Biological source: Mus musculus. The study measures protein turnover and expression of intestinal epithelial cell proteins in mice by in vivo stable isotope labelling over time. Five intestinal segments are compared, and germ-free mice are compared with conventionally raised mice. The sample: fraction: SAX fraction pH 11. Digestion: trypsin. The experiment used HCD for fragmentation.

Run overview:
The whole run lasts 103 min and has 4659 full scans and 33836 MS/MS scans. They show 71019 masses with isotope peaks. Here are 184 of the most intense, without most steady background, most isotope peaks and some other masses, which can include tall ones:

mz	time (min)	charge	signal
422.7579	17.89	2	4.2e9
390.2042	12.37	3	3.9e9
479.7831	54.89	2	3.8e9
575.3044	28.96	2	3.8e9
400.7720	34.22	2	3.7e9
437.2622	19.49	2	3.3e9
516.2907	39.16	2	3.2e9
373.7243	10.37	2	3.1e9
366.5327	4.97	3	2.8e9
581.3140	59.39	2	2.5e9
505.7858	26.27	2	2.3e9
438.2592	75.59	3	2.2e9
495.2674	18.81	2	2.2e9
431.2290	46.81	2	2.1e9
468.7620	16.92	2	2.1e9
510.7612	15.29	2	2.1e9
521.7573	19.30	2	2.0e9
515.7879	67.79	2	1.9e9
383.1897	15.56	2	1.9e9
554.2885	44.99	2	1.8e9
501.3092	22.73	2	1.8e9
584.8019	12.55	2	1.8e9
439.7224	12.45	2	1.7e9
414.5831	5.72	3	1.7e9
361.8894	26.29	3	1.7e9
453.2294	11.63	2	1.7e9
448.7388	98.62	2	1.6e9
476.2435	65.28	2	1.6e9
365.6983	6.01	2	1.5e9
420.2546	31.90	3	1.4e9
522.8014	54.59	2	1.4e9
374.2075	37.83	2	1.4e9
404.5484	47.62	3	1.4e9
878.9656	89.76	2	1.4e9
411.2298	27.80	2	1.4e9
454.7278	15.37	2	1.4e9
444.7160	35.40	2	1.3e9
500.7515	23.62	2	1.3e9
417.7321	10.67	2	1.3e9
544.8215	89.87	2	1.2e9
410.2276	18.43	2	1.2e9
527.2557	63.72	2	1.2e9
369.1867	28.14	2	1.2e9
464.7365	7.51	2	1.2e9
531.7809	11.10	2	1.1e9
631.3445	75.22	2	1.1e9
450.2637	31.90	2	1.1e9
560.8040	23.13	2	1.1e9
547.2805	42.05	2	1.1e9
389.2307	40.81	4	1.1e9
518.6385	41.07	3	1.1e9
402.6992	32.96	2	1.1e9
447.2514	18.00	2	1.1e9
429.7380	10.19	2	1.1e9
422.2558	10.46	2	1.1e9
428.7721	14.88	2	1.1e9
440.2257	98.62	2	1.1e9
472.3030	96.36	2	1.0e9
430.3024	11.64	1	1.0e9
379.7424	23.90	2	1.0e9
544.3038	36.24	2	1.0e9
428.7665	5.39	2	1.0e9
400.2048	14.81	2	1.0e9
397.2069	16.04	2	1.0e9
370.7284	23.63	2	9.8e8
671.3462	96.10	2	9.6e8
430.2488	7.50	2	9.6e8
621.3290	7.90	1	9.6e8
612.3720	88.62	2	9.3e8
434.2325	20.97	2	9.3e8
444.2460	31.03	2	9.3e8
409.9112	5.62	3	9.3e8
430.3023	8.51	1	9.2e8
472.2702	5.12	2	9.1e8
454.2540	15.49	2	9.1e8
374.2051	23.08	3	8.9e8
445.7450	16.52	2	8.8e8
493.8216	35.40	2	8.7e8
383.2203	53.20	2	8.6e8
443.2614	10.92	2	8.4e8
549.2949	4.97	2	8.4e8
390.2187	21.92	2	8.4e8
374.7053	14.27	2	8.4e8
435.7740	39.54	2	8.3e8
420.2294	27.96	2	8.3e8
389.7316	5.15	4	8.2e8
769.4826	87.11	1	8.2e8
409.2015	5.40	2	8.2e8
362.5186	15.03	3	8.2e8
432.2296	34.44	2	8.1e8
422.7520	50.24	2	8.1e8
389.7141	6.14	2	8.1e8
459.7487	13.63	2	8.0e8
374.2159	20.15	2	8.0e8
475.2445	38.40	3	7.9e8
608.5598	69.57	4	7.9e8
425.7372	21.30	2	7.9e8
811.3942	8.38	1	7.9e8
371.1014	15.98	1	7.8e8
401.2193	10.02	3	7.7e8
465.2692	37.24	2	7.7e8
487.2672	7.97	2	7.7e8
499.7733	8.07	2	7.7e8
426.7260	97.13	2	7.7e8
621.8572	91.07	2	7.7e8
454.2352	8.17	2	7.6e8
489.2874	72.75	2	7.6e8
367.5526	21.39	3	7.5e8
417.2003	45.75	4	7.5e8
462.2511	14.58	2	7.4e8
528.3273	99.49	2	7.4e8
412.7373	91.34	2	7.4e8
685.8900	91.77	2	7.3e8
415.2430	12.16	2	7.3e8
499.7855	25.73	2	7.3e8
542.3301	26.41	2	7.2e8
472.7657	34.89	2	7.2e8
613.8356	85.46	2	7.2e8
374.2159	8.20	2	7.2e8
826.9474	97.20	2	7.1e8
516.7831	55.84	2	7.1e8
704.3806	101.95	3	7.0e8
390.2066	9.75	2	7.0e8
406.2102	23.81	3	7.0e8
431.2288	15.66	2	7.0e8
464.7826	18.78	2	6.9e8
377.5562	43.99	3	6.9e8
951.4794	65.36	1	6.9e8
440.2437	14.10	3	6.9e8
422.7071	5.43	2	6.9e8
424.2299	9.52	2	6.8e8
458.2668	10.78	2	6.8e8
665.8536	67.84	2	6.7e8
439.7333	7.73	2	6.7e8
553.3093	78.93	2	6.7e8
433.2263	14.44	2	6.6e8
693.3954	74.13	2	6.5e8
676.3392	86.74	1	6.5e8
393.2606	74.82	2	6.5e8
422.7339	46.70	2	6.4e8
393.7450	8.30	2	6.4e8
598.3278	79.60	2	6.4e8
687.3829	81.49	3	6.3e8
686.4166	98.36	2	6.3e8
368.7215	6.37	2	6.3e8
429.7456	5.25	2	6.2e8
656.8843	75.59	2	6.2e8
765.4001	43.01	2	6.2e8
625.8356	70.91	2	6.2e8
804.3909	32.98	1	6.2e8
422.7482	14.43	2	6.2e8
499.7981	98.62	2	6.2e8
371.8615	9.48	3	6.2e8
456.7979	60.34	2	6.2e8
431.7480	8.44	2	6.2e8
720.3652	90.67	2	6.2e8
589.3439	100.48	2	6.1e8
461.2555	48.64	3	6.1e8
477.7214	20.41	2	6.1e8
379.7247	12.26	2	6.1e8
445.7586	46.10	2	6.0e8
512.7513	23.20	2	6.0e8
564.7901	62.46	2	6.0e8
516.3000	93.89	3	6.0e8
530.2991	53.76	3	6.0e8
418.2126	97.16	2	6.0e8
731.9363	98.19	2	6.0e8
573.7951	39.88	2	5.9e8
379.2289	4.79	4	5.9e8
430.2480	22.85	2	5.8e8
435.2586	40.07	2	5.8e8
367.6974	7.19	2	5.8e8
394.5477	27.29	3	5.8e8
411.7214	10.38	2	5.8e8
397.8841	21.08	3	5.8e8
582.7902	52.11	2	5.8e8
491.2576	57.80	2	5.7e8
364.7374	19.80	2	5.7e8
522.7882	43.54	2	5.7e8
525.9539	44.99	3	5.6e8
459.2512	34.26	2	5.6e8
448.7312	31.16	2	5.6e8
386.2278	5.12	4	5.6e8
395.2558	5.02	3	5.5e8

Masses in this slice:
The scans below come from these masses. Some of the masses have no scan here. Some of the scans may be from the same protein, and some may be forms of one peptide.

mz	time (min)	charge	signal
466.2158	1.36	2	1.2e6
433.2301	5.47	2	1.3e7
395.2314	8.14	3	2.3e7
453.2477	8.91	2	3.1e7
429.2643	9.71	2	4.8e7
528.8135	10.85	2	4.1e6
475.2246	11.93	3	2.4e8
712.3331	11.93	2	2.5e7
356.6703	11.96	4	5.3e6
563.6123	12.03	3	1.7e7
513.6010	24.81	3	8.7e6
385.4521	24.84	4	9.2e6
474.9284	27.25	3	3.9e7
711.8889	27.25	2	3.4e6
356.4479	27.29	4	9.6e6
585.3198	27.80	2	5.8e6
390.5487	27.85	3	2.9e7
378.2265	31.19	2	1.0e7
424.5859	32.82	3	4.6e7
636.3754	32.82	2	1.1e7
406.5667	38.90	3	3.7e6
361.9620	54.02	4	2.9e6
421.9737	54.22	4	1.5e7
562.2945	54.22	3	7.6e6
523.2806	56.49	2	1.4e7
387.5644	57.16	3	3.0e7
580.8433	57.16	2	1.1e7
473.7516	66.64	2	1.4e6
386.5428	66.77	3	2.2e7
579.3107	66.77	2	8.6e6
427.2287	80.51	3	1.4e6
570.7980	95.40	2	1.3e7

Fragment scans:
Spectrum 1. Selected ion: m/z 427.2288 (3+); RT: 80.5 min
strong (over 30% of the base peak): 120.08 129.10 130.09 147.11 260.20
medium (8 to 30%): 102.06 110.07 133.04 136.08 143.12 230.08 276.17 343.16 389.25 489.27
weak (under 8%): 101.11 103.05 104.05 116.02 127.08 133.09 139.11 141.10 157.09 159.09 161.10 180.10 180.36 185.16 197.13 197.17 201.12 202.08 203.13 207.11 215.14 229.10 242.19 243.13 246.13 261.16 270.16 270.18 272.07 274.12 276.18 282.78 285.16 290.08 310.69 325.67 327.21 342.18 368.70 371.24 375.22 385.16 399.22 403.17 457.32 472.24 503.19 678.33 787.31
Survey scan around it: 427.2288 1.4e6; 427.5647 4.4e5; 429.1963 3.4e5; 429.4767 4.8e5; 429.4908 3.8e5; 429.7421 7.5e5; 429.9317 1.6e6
Peak labels: 147.11 = y1 | 260.20 = y2 | 375.22 = y3 | 489.27 = y4 | 276.17 = b2 | 389.25 = b3 | 678.33 = b5 | 129.10 = y1-H2O | 130.09 = y1-NH3 | 242.19 = y2-H2O | 472.24 = y4-NH3 | 371.24 = b3-H2O | 202.08 = internal-ND-CO | 215.14 = internal-IE-CO | 230.08 = internal-ND | 243.13 = internal-IE | 246.13 = internal-C(+57.02)L-CO | 272.07 = internal-EC(+57.02)-H2O | 274.12 = internal-C(+57.02)L | 290.08 = internal-EC(+57.02) | 343.16 = internal-LND | 385.16 = internal-IEC(+57.02)-H2O | 403.17 = internal-IEC(+57.02) | 503.19 = internal-C(+57.02)LND | 101.11 = Imm-K | 102.06 = Imm-E | 120.08 = Imm-F | 133.04 = Imm-C(cam)
Top hit: FKIEC(+57.02)LNDIK
Probability correct: 98%
Source protein: Phosphatidate phosphatase LPIN2 (Lpin2, Q99PI5)

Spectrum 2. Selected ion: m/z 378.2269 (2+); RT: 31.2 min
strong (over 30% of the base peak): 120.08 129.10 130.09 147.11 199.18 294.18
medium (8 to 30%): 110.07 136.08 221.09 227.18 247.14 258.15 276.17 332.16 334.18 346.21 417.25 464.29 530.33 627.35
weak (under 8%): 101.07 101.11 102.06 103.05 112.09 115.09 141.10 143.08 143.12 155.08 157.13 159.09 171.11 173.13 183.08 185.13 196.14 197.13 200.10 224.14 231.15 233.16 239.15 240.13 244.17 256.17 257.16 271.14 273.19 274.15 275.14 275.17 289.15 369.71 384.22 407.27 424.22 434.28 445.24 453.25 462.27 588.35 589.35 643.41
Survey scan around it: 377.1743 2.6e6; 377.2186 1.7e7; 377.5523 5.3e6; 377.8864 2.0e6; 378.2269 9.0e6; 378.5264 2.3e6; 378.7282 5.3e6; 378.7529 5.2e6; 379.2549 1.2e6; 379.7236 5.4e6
Peak labels: 147.11 = y1 | 197.13 = b2 | 294.18 = b3 | 462.27 = b5 | 129.10 = y1-H2O | 130.09 = y1-NH3 | 445.24 = y4-NH3 | 276.17 = b3-H2O | 434.28 = a5 | 369.71 = precursor-NH3++ | 101.11 = Imm-K | 120.08 = Imm-F
Top hit: VPPPAFK
Probability correct: 85%
Source protein: Uncharacterized protein (Tcf7l1, Q3TPB1)
Probable second peptide in the scan: LLIAAQK [z=2] - 227.18 = b2 | 275.17 = y2 | 346.21 = y3 | 417.25 = y4 | 530.33 = y5 | 643.41 = y6

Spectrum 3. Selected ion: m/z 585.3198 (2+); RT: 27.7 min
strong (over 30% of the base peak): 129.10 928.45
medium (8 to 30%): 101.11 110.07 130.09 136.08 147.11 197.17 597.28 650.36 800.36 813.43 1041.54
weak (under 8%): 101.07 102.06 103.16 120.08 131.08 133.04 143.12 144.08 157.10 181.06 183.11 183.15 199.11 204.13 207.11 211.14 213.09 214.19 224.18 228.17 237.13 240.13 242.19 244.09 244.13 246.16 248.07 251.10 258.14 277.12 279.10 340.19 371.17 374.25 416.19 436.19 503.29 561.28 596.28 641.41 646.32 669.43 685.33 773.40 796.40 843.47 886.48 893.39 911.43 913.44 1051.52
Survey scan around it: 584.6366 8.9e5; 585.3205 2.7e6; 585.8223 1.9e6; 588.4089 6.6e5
Peak labels: 147.11 = y1 | 374.25 = y3 | 503.29 = y4 | 650.36 = y5 | 813.43 = y6 | 928.45 = y7 | 1041.54 = y8 | 242.19 = b2 | 129.10 = y1-H2O | 130.09 = y1-NH3 | 911.43 = y7-NH3 | 224.18 = b2-H2O | 340.19 = b3-NH3 | 101.11 = a1 | 214.19 = a2 | 251.10 = internal-DY-CO | 277.12 = internal-FE | 279.10 = internal-DY | 596.28 = internal-YFER | 102.06 = Imm-E | 120.08 = Imm-F | 136.08 = Imm-Y
Top hit: KIDYFERAK
Probability correct: 99%
Source protein: Eukaryotic translation initiation factor 3 subunit A (Eif3a, P23116)

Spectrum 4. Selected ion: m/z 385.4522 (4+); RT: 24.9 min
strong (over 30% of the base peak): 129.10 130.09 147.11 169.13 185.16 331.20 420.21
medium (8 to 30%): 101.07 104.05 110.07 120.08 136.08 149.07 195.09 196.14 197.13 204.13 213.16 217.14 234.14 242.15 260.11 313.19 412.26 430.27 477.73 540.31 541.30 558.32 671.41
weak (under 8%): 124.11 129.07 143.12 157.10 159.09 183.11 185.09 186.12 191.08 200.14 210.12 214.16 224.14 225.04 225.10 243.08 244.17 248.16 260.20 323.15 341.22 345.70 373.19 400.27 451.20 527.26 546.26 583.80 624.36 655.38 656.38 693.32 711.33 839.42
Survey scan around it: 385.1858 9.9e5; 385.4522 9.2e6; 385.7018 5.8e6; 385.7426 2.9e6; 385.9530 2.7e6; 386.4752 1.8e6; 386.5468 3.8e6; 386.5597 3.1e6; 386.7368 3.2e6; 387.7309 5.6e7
Peak labels: 147.11 = y1 | 204.13 = y2 | 546.26 = y8 | 839.42 = y10 | 420.21 = y10++ | 477.73 = y11++ | 527.26 = y12++ | 583.80 = y13++ | 373.19 = b3 | 129.10 = y1-H2O | 130.09 = y1-NH3 | 186.12 = y2-H2O | 217.14 = a2 | 341.22 = internal-QLV | 101.07 = Imm-Q | 104.05 = Imm-M | 110.07 = Imm-H
Top hit: LMQLVDHRGGGGGGGK
Probability correct: 90%
Source protein: a variant or close relative of Probable ATP-dependent RNA helicase DDX17 (Ddx17, Q501J6)

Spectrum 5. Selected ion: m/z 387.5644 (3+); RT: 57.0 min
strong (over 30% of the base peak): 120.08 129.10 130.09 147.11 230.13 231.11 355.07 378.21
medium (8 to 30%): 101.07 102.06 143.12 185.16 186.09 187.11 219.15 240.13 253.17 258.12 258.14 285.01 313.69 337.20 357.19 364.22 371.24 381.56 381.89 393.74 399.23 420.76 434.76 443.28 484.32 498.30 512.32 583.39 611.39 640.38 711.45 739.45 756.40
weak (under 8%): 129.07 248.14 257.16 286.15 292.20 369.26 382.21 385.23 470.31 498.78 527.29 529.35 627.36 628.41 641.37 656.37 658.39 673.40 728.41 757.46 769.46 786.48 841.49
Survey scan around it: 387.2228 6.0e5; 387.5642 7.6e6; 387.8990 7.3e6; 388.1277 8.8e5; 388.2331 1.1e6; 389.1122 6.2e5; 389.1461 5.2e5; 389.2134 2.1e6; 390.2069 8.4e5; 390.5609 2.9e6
Peak labels: 147.11 = y1 | 673.40 = y5 | 337.20 = y5++ | 786.48 = y6 | 393.74 = y6++ | 443.28 = y7++ | 129.10 = y1-H2O | 130.09 = y1-NH3 | 257.16 = y2-H2O | 258.14 = y2-NH3 | 656.37 = y5-NH3 | 769.46 = y6-NH3 | 385.23 = y6-NH3++ | 258.12 = b2-H2O | 357.19 = b3-H2O | 627.36 = b5-NH3 | 313.69 = b5-H2O++ | 756.40 = b6-NH3 | 378.21 = b6-H2O++ | 434.76 = b7-H2O++ | 498.78 = b8-H2O++ | 101.07 = a1 | 248.14 = a2 | 381.56 = precursor-H2O+++ | 286.15 = internal-RE | 369.26 = internal-VIR | 399.23 = internal-IRE | 498.30 = internal-VIRE | 512.32 = internal-IREL | 527.29 = internal-RELQ | 102.06 = Imm-E | 120.08 = Imm-F | 381.89 = precursor-H2O+++ 13C
Top hit: QFVIRELQK
Probability correct: 99%
Source protein: Sulfate transporter (Slc26a2, Q62273)

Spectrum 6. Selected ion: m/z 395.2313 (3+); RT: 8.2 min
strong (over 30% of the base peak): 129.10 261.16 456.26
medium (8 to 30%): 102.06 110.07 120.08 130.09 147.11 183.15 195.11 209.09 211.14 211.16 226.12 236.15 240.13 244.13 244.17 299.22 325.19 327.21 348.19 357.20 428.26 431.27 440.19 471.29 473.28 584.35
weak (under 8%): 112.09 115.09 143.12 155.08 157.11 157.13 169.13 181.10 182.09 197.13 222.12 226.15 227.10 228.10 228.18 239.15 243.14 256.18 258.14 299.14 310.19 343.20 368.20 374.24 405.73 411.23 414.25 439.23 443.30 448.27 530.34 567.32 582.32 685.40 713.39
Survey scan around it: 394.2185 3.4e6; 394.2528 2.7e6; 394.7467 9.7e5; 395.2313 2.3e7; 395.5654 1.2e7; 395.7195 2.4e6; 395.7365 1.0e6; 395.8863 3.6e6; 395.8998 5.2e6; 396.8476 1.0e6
Peak labels: 147.11 = y1 | 261.16 = y2 | 374.24 = y3 | 471.29 = y4 | 236.15 = y4++ | 256.18 = b2 | 327.21 = b3 | 456.26 = b4 | 584.35 = b5 | 713.39 = b6 | 357.20 = b6++ | 405.73 = b7++ | 129.10 = y1-H2O | 130.09 = y1-NH3 | 243.14 = y2-H2O | 244.13 = y2-NH3 | 582.32 = y5-H2O | 239.15 = b2-NH3 | 120.08 = b2-NH3++ | 310.19 = b3-NH3 | 439.23 = b4-NH3 | 567.32 = b5-NH3 | 348.19 = b6-H2O++ | 228.18 = a2 | 299.22 = a3 | 428.26 = a4 | 685.40 = a6 | 183.15 = internal-PI-CO | 209.09 = internal-EP-H2O | 211.14 = internal-PI | 227.10 = internal-EP | 240.13 = internal-EK-H2O | 258.14 = internal-EK | 325.19 = internal-PIN | 102.06 = Imm-E | 112.09 = Imm-R-NH3
Top hit: RVAEKEPINK
Probability correct: 99%
Source protein: Active breakpoint cluster region-related protein (Abr, Q5SSL4)

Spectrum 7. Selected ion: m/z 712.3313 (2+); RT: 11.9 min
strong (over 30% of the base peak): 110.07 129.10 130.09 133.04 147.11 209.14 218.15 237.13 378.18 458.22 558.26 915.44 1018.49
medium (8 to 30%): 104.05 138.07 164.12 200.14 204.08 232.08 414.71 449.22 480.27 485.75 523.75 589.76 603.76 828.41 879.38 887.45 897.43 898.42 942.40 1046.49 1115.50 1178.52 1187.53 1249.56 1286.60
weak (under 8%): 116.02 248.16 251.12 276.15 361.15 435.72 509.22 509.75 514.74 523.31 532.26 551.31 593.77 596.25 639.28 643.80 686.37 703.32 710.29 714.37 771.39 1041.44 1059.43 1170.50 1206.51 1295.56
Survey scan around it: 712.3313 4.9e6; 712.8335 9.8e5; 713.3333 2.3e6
Peak labels: 147.11 = y1 | 218.15 = y2 | 378.18 = y3 | 509.22 = y4 | 596.25 = y5 | 710.29 = y7 | 1187.53 = y11 | 1286.60 = y12 | 643.80 = y12++ | 237.13 = b2 | 480.27 = b4 | 551.31 = b5 | 714.37 = b6 | 771.39 = b7 | 828.41 = b8 | 414.71 = b8++ | 915.44 = b9 | 458.22 = b9++ | 1046.49 = b10 | 523.75 = b10++ | 1206.51 = b11 | 603.76 = b11++ | 639.28 = b12++ | 129.10 = y1-H2O | 130.09 = y1-NH3 | 200.14 = y2-H2O | 361.15 = y3-NH3 | 1170.50 = y11-NH3 | 897.43 = b9-H2O | 898.42 = b9-NH3 | 449.22 = b9-H2O++ | 514.74 = b10-H2O++ | 209.14 = a2 | 523.31 = a5 | 686.37 = a6 | 887.45 = a9 | 1018.49 = a10 | 1178.52 = a11 | 703.32 = precursor-H2O++ | 204.08 = internal-C(+57.02)A-CO | 232.08 = internal-C(+57.02)A | 104.05 = Imm-M | 110.07 = Imm-H | 133.04 = Imm-C(cam)
Top hit: HVSRAYGGSMC(+57.02)AK
Probability correct: 99%
Source protein: Large ribosomal subunit protein eL34 (Rpl34, Q9D1R9)

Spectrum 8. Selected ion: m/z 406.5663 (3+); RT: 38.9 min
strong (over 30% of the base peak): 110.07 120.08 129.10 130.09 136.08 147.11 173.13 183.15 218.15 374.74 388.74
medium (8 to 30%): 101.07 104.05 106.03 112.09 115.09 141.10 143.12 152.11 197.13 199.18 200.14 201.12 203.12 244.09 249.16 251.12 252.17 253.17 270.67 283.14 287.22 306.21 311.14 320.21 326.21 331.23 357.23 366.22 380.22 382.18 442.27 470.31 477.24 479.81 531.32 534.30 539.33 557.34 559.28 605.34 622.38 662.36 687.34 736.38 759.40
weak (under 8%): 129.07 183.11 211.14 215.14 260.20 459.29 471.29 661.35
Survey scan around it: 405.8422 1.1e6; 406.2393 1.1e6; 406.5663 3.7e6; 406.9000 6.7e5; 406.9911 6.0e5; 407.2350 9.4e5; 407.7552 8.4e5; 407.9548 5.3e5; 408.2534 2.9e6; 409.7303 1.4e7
Peak labels: 147.11 = y1 | 218.15 = y2 | 331.23 = y3 | 459.29 = y4 | 661.35 = y6 | 201.12 = b2 | 357.23 = b3 | 470.31 = b4 | 557.34 = b5 | 759.40 = b7 | 129.10 = y1-H2O | 130.09 = y1-NH3 | 200.14 = y2-H2O | 442.27 = y4-NH3 | 183.11 = b2-H2O | 539.33 = b5-H2O | 173.13 = a2 | 101.07 = Imm-Q | 112.09 = Imm-R-NH3
Top hit: SLRLSSDQIAK
Probability correct: 99%
Source protein: Phosphatidate phosphatase LPIN2 (Lpin2, Q99PI5)

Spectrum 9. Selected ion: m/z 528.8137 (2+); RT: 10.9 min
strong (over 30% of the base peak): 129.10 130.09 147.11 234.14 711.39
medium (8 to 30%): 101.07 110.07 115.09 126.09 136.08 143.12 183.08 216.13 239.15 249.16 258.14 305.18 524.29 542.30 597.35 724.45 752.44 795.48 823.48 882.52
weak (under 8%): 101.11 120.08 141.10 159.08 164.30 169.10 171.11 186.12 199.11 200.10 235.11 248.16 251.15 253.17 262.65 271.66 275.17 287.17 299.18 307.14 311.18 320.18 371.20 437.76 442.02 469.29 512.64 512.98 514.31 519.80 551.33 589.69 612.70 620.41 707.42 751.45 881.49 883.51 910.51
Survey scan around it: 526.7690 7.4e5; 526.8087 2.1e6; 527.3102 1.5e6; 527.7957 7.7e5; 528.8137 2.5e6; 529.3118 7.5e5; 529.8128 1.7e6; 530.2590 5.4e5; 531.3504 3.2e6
Peak labels: 147.11 = y1 | 234.14 = y2 | 305.18 = y3 | 542.30 = b5 | 271.66 = b5++ | 320.18 = b6++ | 752.44 = b7 | 823.48 = b8 | 910.51 = b9 | 129.10 = y1-H2O | 130.09 = y1-NH3 | 216.13 = y2-H2O | 287.17 = y3-H2O | 249.16 = y5-H2O++ | 239.15 = b2-NH3 | 524.29 = b5-H2O | 262.65 = b5-H2O++ | 311.18 = b6-H2O++ | 514.31 = a5 | 724.45 = a7 | 795.48 = a8 | 882.52 = a9 | 519.80 = precursor-H2O++ | 159.08 = internal-GT | 171.11 = internal-TP-CO | 199.11 = internal-TP | 101.07 = Imm-Q | 101.11 = Imm-K
Top hit: RVQGTPLASK
Probability correct: 98%
Source protein: Dimethyladenosine transferase (Dimt1, Q9D0D4)

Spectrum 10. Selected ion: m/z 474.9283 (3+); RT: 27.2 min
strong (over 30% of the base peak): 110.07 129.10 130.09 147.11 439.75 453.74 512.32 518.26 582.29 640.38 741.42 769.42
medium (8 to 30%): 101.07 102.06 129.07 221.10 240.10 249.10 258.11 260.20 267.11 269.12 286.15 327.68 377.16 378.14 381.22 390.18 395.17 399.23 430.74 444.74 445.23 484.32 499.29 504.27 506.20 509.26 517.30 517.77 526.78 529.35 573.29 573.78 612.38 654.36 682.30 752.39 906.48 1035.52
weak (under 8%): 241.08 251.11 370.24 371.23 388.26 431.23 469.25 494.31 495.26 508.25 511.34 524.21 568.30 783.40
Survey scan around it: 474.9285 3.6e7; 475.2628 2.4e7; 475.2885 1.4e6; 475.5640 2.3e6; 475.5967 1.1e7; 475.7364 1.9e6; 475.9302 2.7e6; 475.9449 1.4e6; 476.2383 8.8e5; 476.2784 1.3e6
Peak labels: 147.11 = y1 | 260.20 = y2 | 388.26 = y3 | 517.30 = y4 | 654.36 = y5 | 327.68 = y5++ | 783.40 = y6 | 286.15 = b2 | 399.23 = b3 | 512.32 = b4 | 640.38 = b5 | 769.42 = b6 | 906.48 = b7 | 453.74 = b7++ | 1035.52 = b8 | 518.26 = b8++ | 582.29 = b9++ | 129.10 = y1-H2O | 130.09 = y1-NH3 | 370.24 = y3-H2O | 371.23 = y3-NH3 | 499.29 = y4-H2O | 269.12 = b2-NH3 | 381.22 = b3-H2O | 494.31 = b4-H2O | 752.39 = b6-NH3 | 444.74 = b7-H2O++ | 445.23 = b7-NH3++ | 509.26 = b8-H2O++ | 573.29 = b9-H2O++ | 573.78 = b9-NH3++ | 102.06 = a1 | 484.32 = a4 | 612.38 = a5 | 741.42 = a6 | 469.25 = precursor-NH3+++ | 240.10 = internal-QE-H2O | 249.10 = internal-EH-H2O | 258.11 = internal-QE | 267.11 = internal-EH | 377.16 = internal-QEH-H2O | 395.17 = internal-QEH | 508.25 = internal-LQEH | 511.34 = internal-RILQ | 524.21 = internal-QEHE | 101.07 = Imm-Q | 110.07 = Imm-H
Top hit: ERILQEHEQIK
Probability correct: 99%
Source protein: Eukaryotic translation initiation factor 3 subunit A (Eif3a, P23116)

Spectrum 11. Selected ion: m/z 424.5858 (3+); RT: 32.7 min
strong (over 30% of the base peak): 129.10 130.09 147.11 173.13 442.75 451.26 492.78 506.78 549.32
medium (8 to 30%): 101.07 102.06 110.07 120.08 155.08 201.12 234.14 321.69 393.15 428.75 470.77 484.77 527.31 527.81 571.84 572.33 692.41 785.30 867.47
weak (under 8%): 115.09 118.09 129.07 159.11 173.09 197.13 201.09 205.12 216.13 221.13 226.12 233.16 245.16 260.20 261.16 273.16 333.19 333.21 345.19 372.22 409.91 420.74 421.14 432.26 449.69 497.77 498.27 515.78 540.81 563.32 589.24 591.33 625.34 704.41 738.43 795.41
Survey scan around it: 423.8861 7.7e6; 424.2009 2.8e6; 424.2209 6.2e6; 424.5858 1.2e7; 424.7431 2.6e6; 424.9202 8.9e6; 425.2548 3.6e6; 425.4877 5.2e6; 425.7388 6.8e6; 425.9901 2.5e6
Peak labels: 147.11 = y1 | 260.20 = y2 | 201.12 = b2 | 321.69 = b5++ | 442.75 = b7++ | 506.78 = b8++ | 563.32 = b9++ | 129.10 = y1-H2O | 130.09 = y1-NH3 | 527.31 = y8-H2O++ | 527.81 = y8-NH3++ | 625.34 = b5-NH3 | 738.43 = b6-NH3 | 867.47 = b7-NH3 | 497.77 = b8-H2O++ | 498.27 = b8-NH3++ | 173.13 = a2 | 101.07 = Imm-Q | 102.06 = Imm-E
Top hit: TVRERLEQIK
Probability correct: 99%
Source protein: Eukaryotic translation initiation factor 3 subunit A (Eif3a, P23116)

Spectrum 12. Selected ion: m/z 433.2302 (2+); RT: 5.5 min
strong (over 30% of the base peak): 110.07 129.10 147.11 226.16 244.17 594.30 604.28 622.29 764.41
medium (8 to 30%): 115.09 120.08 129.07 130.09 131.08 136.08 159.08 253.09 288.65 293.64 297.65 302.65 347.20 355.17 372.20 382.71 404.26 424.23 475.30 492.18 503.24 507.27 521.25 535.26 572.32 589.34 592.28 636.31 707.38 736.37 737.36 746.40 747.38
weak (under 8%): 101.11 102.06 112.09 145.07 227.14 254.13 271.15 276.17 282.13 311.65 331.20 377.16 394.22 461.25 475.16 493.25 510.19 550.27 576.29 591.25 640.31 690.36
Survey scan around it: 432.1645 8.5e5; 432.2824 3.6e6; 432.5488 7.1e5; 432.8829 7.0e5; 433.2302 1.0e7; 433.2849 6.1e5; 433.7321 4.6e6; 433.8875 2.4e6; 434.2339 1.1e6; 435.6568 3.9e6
Peak labels: 147.11 = y1 | 244.17 = y2 | 331.20 = y3 | 707.38 = y6 | 764.41 = y7 | 382.71 = y7++ | 159.08 = b2 | 372.20 = b4 | 535.26 = b5 | 622.29 = b6 | 311.65 = b6++ | 129.10 = y1-H2O | 130.09 = y1-NH3 | 226.16 = y2-H2O | 227.14 = y2-NH3 | 690.36 = y6-NH3 | 746.40 = y7-H2O | 747.38 = y7-NH3 | 355.17 = b4-NH3 | 604.28 = b6-H2O | 302.65 = b6-H2O++ | 131.08 = a2 | 507.27 = a5 | 594.30 = a6 | 424.23 = precursor-H2O++ | 271.15 = internal-GGR | 101.11 = Imm-K | 112.09 = Imm-R-NH3 | 136.08 = Imm-Y
Top hit: TGGRYSPK
Probability correct: 99%
Source protein: Beta-1,4-galactosyltransferase 1 (B4galt1, P15535)

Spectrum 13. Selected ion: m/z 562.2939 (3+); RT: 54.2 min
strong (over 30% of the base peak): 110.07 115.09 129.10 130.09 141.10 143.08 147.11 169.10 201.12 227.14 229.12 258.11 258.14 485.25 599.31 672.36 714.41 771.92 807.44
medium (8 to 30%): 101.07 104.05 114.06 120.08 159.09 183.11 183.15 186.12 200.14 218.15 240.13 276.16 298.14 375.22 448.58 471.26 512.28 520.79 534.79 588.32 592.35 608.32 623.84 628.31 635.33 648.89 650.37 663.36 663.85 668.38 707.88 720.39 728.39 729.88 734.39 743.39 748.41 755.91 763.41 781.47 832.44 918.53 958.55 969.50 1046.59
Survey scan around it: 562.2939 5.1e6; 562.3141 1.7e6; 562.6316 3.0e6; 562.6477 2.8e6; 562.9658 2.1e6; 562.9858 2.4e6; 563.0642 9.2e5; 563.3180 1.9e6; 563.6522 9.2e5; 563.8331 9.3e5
Peak labels: 147.11 = y1 | 276.16 = y2 | 375.22 = y3 | 512.28 = y4 | 668.38 = y5 | 781.47 = y6 | 918.53 = y7 | 1046.59 = y8 | 588.32 = y9++ | 623.84 = y10++ | 672.36 = y11++ | 448.58 = y11+++ | 729.88 = y12++ | 114.06 = b1 | 227.14 = b2 | 129.10 = y1-H2O | 130.09 = y1-NH3 | 258.14 = y2-H2O | 663.36 = y11-H2O++ | 663.85 = y11-NH3++ | 298.14 = internal-PAE | 101.07 = Imm-Q | 110.07 = Imm-H
Top hit: (+42.01)-ALDPAEQHLRHVEK
Probability correct: 90%
Source protein: COX assembly mitochondrial protein homolog (Cmc1, Q9CPZ8)

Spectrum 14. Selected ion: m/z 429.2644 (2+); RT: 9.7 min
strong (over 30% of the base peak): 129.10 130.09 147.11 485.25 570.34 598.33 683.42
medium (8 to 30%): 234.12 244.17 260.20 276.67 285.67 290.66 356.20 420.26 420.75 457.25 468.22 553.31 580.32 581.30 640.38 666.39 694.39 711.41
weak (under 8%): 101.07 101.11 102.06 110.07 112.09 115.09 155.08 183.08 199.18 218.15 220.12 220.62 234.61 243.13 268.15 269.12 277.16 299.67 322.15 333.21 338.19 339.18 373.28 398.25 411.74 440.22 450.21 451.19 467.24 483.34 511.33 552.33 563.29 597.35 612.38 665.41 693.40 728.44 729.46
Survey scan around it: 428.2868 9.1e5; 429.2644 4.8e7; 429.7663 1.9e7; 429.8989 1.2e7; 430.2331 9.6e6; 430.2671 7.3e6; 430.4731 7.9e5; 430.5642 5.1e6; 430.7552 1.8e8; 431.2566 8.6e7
Peak labels: 147.11 = y1 | 260.20 = y2 | 373.28 = y3 | 729.46 = y6 | 356.20 = b3 | 485.25 = b4 | 243.13 = b4++ | 598.33 = b5 | 299.67 = b5++ | 711.41 = b6 | 129.10 = y1-H2O | 130.09 = y1-NH3 | 183.08 = b2-NH3 | 338.19 = b3-H2O | 339.18 = b3-NH3 | 467.24 = b4-H2O | 468.22 = b4-NH3 | 234.12 = b4-H2O++ | 234.61 = b4-NH3++ | 580.32 = b5-H2O | 581.30 = b5-NH3 | 290.66 = b5-H2O++ | 693.40 = b6-H2O | 694.39 = b6-NH3 | 101.07 = a1 | 457.25 = a4 | 570.34 = a5 | 683.42 = a6 | 420.26 = precursor-H2O++ | 420.75 = precursor-NH3++ | 101.11 = Imm-K | 102.06 = Imm-E | 112.09 = Imm-R-NH3
Top hit: QARELIK
Probability correct: 98%
Source protein: Probable ATP-dependent RNA helicase DDX17 (Ddx17, Q501J6)

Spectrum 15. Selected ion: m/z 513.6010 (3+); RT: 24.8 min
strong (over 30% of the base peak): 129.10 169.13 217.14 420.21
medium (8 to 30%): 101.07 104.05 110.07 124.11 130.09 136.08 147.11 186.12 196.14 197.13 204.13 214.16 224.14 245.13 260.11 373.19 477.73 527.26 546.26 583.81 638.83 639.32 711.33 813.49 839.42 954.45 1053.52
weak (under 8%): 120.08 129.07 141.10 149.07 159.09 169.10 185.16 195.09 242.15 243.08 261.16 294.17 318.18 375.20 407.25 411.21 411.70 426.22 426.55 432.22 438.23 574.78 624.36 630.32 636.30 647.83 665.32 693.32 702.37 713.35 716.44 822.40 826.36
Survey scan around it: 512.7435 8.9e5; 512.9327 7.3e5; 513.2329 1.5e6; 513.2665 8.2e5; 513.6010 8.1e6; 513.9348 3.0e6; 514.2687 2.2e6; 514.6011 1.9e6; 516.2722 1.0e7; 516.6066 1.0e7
The same neutral mass as scan 4, at another charge and at about the same time. Shared peaks include scan 4's y1, y2, y8, y10, y10++, y11++, y12++ and y13++.
Peak labels: 147.11 = y1 | 204.13 = y2 | 261.16 = y3 | 318.18 = y4 | 375.20 = y5 | 432.22 = y6 | 546.26 = y8 | 702.37 = y9 | 839.42 = y10 | 420.21 = y10++ | 954.45 = y11 | 477.73 = y11++ | 1053.52 = y12 | 527.26 = y12++ | 583.81 = y13++ | 647.83 = y14++ | 713.35 = y15++ | 245.13 = b2 | 373.19 = b3 | 129.10 = y1-H2O | 130.09 = y1-NH3 | 186.12 = y2-H2O | 822.40 = y10-NH3 | 411.70 = y10-NH3++ | 638.83 = y14-H2O++ | 639.32 = y14-NH3++ | 217.14 = a2 | 214.16 = internal-QL-CO | 242.15 = internal-QL | 260.11 = internal-MQ | 294.17 = internal-HR | 101.07 = Imm-Q | 104.05 = Imm-M | 110.07 = Imm-H
Top hit: LMQLVDHRGGGGGGGK
Probability correct: 99%
Source protein: a variant or close relative of Probable ATP-dependent RNA helicase DDX17 (Ddx17, Q501J6)

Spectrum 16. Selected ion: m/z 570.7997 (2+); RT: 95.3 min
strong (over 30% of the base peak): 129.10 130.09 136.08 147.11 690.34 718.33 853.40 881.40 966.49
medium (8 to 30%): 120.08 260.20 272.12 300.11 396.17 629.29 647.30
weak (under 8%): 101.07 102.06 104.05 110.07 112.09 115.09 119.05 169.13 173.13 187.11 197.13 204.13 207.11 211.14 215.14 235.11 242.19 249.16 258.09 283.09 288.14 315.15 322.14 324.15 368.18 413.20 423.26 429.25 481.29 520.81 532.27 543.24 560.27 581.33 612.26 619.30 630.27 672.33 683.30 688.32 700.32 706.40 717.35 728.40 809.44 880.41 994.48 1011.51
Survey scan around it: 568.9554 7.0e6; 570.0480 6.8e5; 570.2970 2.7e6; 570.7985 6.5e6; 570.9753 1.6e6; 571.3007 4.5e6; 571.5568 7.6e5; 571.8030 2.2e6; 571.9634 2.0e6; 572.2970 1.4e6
Peak labels: 147.11 = y1 | 260.20 = y2 | 423.26 = y3 | 581.33 = y5 | 728.40 = y6 | 300.11 = b2 | 413.20 = b3 | 560.27 = b4 | 647.30 = b5 | 324.15 = b5++ | 718.33 = b6 | 881.40 = b7 | 994.48 = b8 | 129.10 = y1-H2O | 130.09 = y1-NH3 | 242.19 = y2-H2O | 283.09 = b2-NH3 | 396.17 = b3-NH3 | 543.24 = b4-NH3 | 629.29 = b5-H2O | 630.27 = b5-NH3 | 315.15 = b5-H2O++ | 700.32 = b6-H2O | 272.12 = a2 | 532.27 = a4 | 619.30 = a5 | 690.34 = a6 | 853.40 = a7 | 966.49 = a8 | 207.11 = internal-FS-CO | 235.11 = internal-FS | 322.14 = internal-SAY | 112.09 = Imm-R-NH3 | 120.08 = Imm-F | 136.08 = Imm-Y
Top hit: C(+39.99)RIFSAYIK
Probability correct: 75%
Source protein: Actin-related protein 2/3 complex subunit 1B (Arpc1b, Q9WV32), if the peptide is right

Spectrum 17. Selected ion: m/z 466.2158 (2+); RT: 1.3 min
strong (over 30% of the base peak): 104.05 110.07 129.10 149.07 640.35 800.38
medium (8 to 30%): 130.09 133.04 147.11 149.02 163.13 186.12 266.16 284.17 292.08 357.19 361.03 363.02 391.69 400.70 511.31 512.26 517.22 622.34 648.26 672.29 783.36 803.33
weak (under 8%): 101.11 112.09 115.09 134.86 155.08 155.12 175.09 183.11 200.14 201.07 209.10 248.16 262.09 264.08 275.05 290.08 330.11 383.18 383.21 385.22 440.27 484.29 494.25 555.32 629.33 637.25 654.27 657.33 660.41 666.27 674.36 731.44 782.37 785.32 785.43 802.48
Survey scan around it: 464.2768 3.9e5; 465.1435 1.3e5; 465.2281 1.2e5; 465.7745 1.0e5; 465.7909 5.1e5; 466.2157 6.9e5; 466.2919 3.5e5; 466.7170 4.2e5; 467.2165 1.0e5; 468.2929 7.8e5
Peak labels: 147.11 = y1 | 284.17 = y2 | 440.27 = y3 | 511.31 = y4 | 640.35 = y5 | 800.38 = y6 | 400.70 = y6++ | 292.08 = b2 | 648.26 = b5 | 785.32 = b6 | 129.10 = y1-H2O | 130.09 = y1-NH3 | 266.16 = y2-H2O | 622.34 = y5-H2O | 782.37 = y6-H2O | 783.36 = y6-NH3 | 391.69 = y6-H2O++ | 264.08 = a2 | 262.09 = internal-C(+57.02)E-CO | 290.08 = internal-C(+57.02)E | 357.19 = internal-EAR | 494.25 = internal-EARH | 517.22 = internal-C(+57.02)EAR | 101.11 = Imm-K | 104.05 = Imm-M | 110.07 = Imm-H | 112.09 = Imm-R-NH3 | 133.04 = Imm-C(cam)
Top hit: MC(+57.02)EARHK
Probability correct: 99%
Source protein: ATPase GET3 (Get3, O54984)

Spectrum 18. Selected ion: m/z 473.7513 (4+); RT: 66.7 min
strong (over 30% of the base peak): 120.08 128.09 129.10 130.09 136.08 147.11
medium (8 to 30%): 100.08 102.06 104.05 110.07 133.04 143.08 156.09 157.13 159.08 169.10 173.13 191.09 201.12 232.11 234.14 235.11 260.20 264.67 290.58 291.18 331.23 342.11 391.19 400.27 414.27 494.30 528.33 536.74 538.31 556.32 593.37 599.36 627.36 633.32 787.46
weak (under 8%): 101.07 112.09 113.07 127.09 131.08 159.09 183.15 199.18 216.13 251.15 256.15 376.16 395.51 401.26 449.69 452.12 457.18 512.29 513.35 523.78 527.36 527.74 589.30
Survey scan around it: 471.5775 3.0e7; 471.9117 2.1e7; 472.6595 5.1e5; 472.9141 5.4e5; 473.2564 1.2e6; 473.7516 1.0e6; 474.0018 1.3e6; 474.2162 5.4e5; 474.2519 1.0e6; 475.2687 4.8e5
Peak labels: 147.11 = y1 | 234.14 = y2 | 787.46 = y6 | 523.78 = y8++ | 589.30 = y9++ | 556.32 = b6 | 627.36 = b7 | 129.10 = y1-H2O | 130.09 = y1-NH3 | 216.13 = y2-H2O | 538.31 = b6-H2O | 157.13 = a2 | 528.33 = a6 | 599.36 = a7 | 104.05 = Imm-M | 110.07 = Imm-H | 112.09 = Imm-R-NH3 | 120.08 = Imm-F | 133.04 = Imm-C(cam)
Top hit: AIRGGTASMC(+57.02)VFRHLSK via the M+1 peak
Probability correct: 90%
Source protein: Translation initiation factor IF-3, mitochondrial (Mtif3, Q9CZD5)

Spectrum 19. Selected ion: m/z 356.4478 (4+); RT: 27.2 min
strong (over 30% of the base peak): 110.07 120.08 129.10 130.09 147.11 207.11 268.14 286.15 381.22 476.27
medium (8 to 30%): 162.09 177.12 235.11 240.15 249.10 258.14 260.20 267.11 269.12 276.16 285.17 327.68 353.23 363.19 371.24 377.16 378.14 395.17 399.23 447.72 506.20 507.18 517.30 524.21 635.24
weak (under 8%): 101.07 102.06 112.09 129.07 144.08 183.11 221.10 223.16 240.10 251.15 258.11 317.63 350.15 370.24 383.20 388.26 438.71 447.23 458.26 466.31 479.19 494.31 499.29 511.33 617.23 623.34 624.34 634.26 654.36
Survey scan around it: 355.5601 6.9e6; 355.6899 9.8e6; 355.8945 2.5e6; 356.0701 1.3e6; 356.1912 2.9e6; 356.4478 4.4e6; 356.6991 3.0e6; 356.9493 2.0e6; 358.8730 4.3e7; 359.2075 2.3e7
The same neutral mass as scan 10, at another charge and at about the same time. Shared peaks include that scan's b2, b3, y1, y2, y3, y4, y5 and y5++.
Peak labels: 147.11 = y1 | 260.20 = y2 | 388.26 = y3 | 517.30 = y4 | 654.36 = y5 | 327.68 = y5++ | 286.15 = b2 | 399.23 = b3 | 129.10 = y1-H2O | 130.09 = y1-NH3 | 370.24 = y3-H2O | 499.29 = y4-H2O | 383.20 = y6-H2O++ | 447.23 = y7-H2O++ | 447.72 = y7-NH3++ | 268.14 = b2-H2O | 269.12 = b2-NH3 | 381.22 = b3-H2O | 494.31 = b4-H2O | 102.06 = a1 | 371.24 = a3 | 240.10 = internal-QE-H2O | 249.10 = internal-EH-H2O | 258.11 = internal-QE | 267.11 = internal-EH | 377.16 = internal-QEH-H2O | 395.17 = internal-QEH | 511.33 = internal-RILQ | 524.21 = internal-QEHE | 101.07 = Imm-Q | 110.07 = Imm-H | 112.09 = Imm-R-NH3
Top hit: ERILQEHEQIK
Probability correct: 99%
Source protein: Eukaryotic translation initiation factor 3 subunit A (Eif3a, P23116)

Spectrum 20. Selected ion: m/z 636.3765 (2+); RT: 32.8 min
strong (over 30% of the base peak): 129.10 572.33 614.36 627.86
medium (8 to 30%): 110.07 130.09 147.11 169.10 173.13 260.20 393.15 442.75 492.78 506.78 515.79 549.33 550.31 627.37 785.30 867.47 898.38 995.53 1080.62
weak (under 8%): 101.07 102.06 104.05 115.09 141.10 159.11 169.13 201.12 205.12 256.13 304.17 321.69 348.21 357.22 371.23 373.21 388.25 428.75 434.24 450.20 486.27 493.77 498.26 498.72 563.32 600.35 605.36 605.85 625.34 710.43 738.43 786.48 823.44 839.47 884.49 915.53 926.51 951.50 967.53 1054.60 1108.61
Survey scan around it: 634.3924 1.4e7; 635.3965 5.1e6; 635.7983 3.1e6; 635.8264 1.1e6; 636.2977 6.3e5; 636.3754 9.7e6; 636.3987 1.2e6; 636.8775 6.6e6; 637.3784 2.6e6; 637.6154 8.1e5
The same neutral mass as scan 11, in a different charge state and at about the same time. Shared peaks include scan 11's b2, b5++, b7++, b8++, b9++, y1 and y2.
Peak labels: 147.11 = y1 | 260.20 = y2 | 388.25 = y3 | 786.48 = y6 | 915.53 = y7 | 201.12 = b2 | 357.22 = b3 | 486.27 = b4 | 321.69 = b5++ | 884.49 = b7 | 442.75 = b7++ | 506.78 = b8++ | 563.32 = b9++ | 129.10 = y1-H2O | 130.09 = y1-NH3 | 371.23 = y3-NH3 | 1054.60 = y8-NH3 | 625.34 = b5-NH3 | 738.43 = b6-NH3 | 867.47 = b7-NH3 | 434.24 = b7-NH3++ | 995.53 = b8-NH3 | 498.26 = b8-NH3++ | 1108.61 = b9-NH3 | 173.13 = a2 | 627.37 = precursor-H2O++ | 627.86 = precursor-NH3++ | 101.07 = Imm-Q | 102.06 = Imm-E
Top hit: TVRERLEQIK
Probability correct: 99%
Source protein: Eukaryotic translation initiation factor 3 subunit A (Eif3a, P23116)

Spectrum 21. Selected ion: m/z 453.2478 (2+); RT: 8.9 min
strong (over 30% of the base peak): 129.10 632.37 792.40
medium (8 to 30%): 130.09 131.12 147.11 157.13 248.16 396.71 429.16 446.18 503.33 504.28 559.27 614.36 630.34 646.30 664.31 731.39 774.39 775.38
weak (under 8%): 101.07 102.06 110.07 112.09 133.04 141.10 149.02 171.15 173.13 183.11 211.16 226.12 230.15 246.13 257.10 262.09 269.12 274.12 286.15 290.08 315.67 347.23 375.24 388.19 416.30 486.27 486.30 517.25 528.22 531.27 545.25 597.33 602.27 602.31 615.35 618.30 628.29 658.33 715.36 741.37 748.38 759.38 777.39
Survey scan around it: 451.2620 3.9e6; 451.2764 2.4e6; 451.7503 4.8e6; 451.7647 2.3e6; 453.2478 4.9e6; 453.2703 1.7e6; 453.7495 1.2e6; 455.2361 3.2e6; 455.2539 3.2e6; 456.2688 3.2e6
Peak labels: 147.11 = y1 | 248.16 = y2 | 347.23 = y3 | 503.33 = y4 | 632.37 = y5 | 792.40 = y6 | 396.71 = y6++ | 274.12 = b2 | 559.27 = b4 | 658.33 = b5 | 759.38 = b6 | 129.10 = y1-H2O | 130.09 = y1-NH3 | 230.15 = y2-H2O | 486.30 = y4-NH3 | 614.36 = y5-H2O | 615.35 = y5-NH3 | 774.39 = y6-H2O | 775.38 = y6-NH3 | 388.19 = y6-NH3++ | 741.37 = b6-H2O | 246.13 = a2 | 531.27 = a4 | 630.34 = a5 | 731.39 = a6 | 262.09 = internal-C(+57.02)E-CO | 286.15 = internal-ER | 290.08 = internal-C(+57.02)E | 446.18 = internal-C(+57.02)ER | 486.27 = internal-ERVT | 545.25 = internal-C(+57.02)ERV | 102.06 = Imm-E | 112.09 = Imm-R-NH3 | 133.04 = Imm-C(cam)
Top hit: LC(+57.02)ERVTK
Probability correct: 99%
Source protein: Eukaryotic translation initiation factor 3 subunit A (Eif3a, P23116)

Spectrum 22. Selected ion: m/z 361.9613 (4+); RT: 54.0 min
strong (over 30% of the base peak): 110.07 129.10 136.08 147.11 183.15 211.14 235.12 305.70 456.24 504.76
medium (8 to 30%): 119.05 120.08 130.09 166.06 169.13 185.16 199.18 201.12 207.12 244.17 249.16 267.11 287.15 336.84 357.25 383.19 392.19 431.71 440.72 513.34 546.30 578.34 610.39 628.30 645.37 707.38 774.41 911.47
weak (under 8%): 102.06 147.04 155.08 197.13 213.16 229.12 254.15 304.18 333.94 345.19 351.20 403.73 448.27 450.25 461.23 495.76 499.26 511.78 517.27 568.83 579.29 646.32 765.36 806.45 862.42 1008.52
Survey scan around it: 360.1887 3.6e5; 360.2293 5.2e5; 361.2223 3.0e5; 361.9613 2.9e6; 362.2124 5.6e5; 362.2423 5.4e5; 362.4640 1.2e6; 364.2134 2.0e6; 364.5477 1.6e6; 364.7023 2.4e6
Peak labels: 147.11 = y1 | 546.30 = y5 | 645.37 = y6 | 774.41 = y7 | 911.47 = y8 | 456.24 = y8++ | 1008.52 = y9 | 504.76 = y9++ | 336.84 = y9+++ | 211.14 = b2 | 129.10 = y1-H2O | 130.09 = y1-NH3 | 495.76 = y9-H2O++ | 183.15 = a2 | 102.06 = Imm-E | 110.07 = Imm-H
Top hit: LPLLPHEVRGADK
Probability correct: 99%
Source protein: ATPase GET3 (Get3, O54984)

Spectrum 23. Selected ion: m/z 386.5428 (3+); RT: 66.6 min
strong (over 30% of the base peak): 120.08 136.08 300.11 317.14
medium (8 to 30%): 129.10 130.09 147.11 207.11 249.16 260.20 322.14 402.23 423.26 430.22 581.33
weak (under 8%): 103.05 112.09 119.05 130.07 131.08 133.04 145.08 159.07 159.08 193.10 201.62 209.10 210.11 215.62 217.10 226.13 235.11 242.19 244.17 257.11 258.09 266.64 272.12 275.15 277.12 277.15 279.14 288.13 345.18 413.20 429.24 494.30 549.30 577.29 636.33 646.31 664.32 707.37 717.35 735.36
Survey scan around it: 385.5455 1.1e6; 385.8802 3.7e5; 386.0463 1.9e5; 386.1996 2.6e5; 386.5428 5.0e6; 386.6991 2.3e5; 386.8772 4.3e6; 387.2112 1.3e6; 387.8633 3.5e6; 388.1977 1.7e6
Peak labels: 147.11 = y1 | 260.20 = y2 | 423.26 = y3 | 494.30 = y4 | 581.33 = y5 | 317.14 = b2 | 159.07 = b2++ | 430.22 = b3 | 215.62 = b3++ | 577.29 = b4 | 664.32 = b5 | 735.36 = b6 | 129.10 = y1-H2O | 130.09 = y1-NH3 | 242.19 = y2-H2O | 300.11 = b2-NH3 | 413.20 = b3-NH3 | 646.31 = b5-H2O | 717.35 = b6-H2O | 133.04 = a1 | 402.23 = a3 | 549.30 = a4 | 636.33 = a5 | 707.37 = a6 | 131.08 = internal-SA-CO | 159.08 = internal-SA | 207.11 = internal-FS-CO | 217.10 = internal-FS-H2O | 235.11 = internal-FS | 249.16 = internal-YI-CO | 277.15 = internal-YI | 322.14 = internal-SAY | 112.09 = Imm-R-NH3 | 120.08 = Imm-F | 136.08 = Imm-Y
Top hit: C(+57.02)RIFSAYIK
Probability correct: 99%
Source protein: Actin-related protein 2/3 complex subunit 1B (Arpc1b, Q9WV32)

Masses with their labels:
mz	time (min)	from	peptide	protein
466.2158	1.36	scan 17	MC(+57.02)EARHK	Get3
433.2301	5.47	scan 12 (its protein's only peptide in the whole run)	TGGRYSPK	B4galt1 (rests on one peptide)
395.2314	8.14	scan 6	RVAEKEPINK	Abr
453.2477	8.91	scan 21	LC(+57.02)ERVTK	Eif3a
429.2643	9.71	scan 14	QARELIK	Ddx17
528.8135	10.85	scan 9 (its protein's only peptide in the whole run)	RVQGTPLASK	Dimt1 (rests on one peptide)
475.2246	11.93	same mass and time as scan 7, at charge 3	HVSRAYGGSMC(+57.02)AK	Rpl34
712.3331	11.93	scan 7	HVSRAYGGSMC(+57.02)AK	Rpl34
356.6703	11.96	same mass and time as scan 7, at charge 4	HVSRAYGGSMC(+57.02)AK	Rpl34
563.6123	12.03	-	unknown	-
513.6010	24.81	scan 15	LMQLVDHRGGGGGGGK	a variant or close relative of Ddx17
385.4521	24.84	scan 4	LMQLVDHRGGGGGGGK	a variant or close relative of Ddx17
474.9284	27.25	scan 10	ERILQEHEQIK	Eif3a
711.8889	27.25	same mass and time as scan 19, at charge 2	ERILQEHEQIK	Eif3a
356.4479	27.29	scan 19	ERILQEHEQIK	Eif3a
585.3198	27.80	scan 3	KIDYFERAK	Eif3a
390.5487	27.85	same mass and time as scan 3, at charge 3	KIDYFERAK	Eif3a
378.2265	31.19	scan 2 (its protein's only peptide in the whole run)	VPPPAFK	Tcf7l1 (rests on one peptide)
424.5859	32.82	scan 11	TVRERLEQIK	Eif3a
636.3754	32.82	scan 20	TVRERLEQIK	Eif3a
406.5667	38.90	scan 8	SLRLSSDQIAK	Lpin2
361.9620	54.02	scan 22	LPLLPHEVRGADK	Get3
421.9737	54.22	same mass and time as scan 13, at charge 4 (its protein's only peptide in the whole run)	(+42.01)-ALDPAEQHLRHVEK	Cmc1 (rests on one peptide)
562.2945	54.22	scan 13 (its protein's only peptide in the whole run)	(+42.01)-ALDPAEQHLRHVEK	Cmc1 (rests on one peptide)
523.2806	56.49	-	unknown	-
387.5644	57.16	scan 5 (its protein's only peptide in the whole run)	QFVIRELQK	Slc26a2 (rests on one peptide)
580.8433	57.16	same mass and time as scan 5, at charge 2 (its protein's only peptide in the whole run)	QFVIRELQK	Slc26a2 (rests on one peptide)
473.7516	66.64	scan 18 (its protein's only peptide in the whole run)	AIRGGTASMC(+57.02)VFRHLSK via the M+1 peak	Mtif3 (rests on one peptide)
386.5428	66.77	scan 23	C(+57.02)RIFSAYIK	Arpc1b
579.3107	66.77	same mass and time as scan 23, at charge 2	C(+57.02)RIFSAYIK	Arpc1b
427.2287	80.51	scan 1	FKIEC(+57.02)LNDIK	Lpin2
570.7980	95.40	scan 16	C(+39.99)RIFSAYIK (uncertain)	Arpc1b, if the peptide is right

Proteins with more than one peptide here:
- Scans 1 and 8: 2 peptides of Phosphatidate phosphatase LPIN2 (Lpin2, Q99PI5). These scans cover residues 635-645 and 783-792 of its 893 residues.
- Scans 3, 10, 11, 19, 20 and 21: 4 peptides of Eukaryotic translation initiation factor 3 subunit A (Eif3a, P23116). These scans cover residues 403-409, 622-632, 635-644 and 694-702 of its 1344 residues.
- Scans 4, 14 and 15: 2 peptides of Probable ATP-dependent RNA helicase DDX17 (Ddx17, Q501J6) or of its close relatives.
- Scans 17 and 22: 2 peptides of ATPase GET3 (Get3, O54984). These scans cover residues 291-297 and 318-330 of its 348 residues.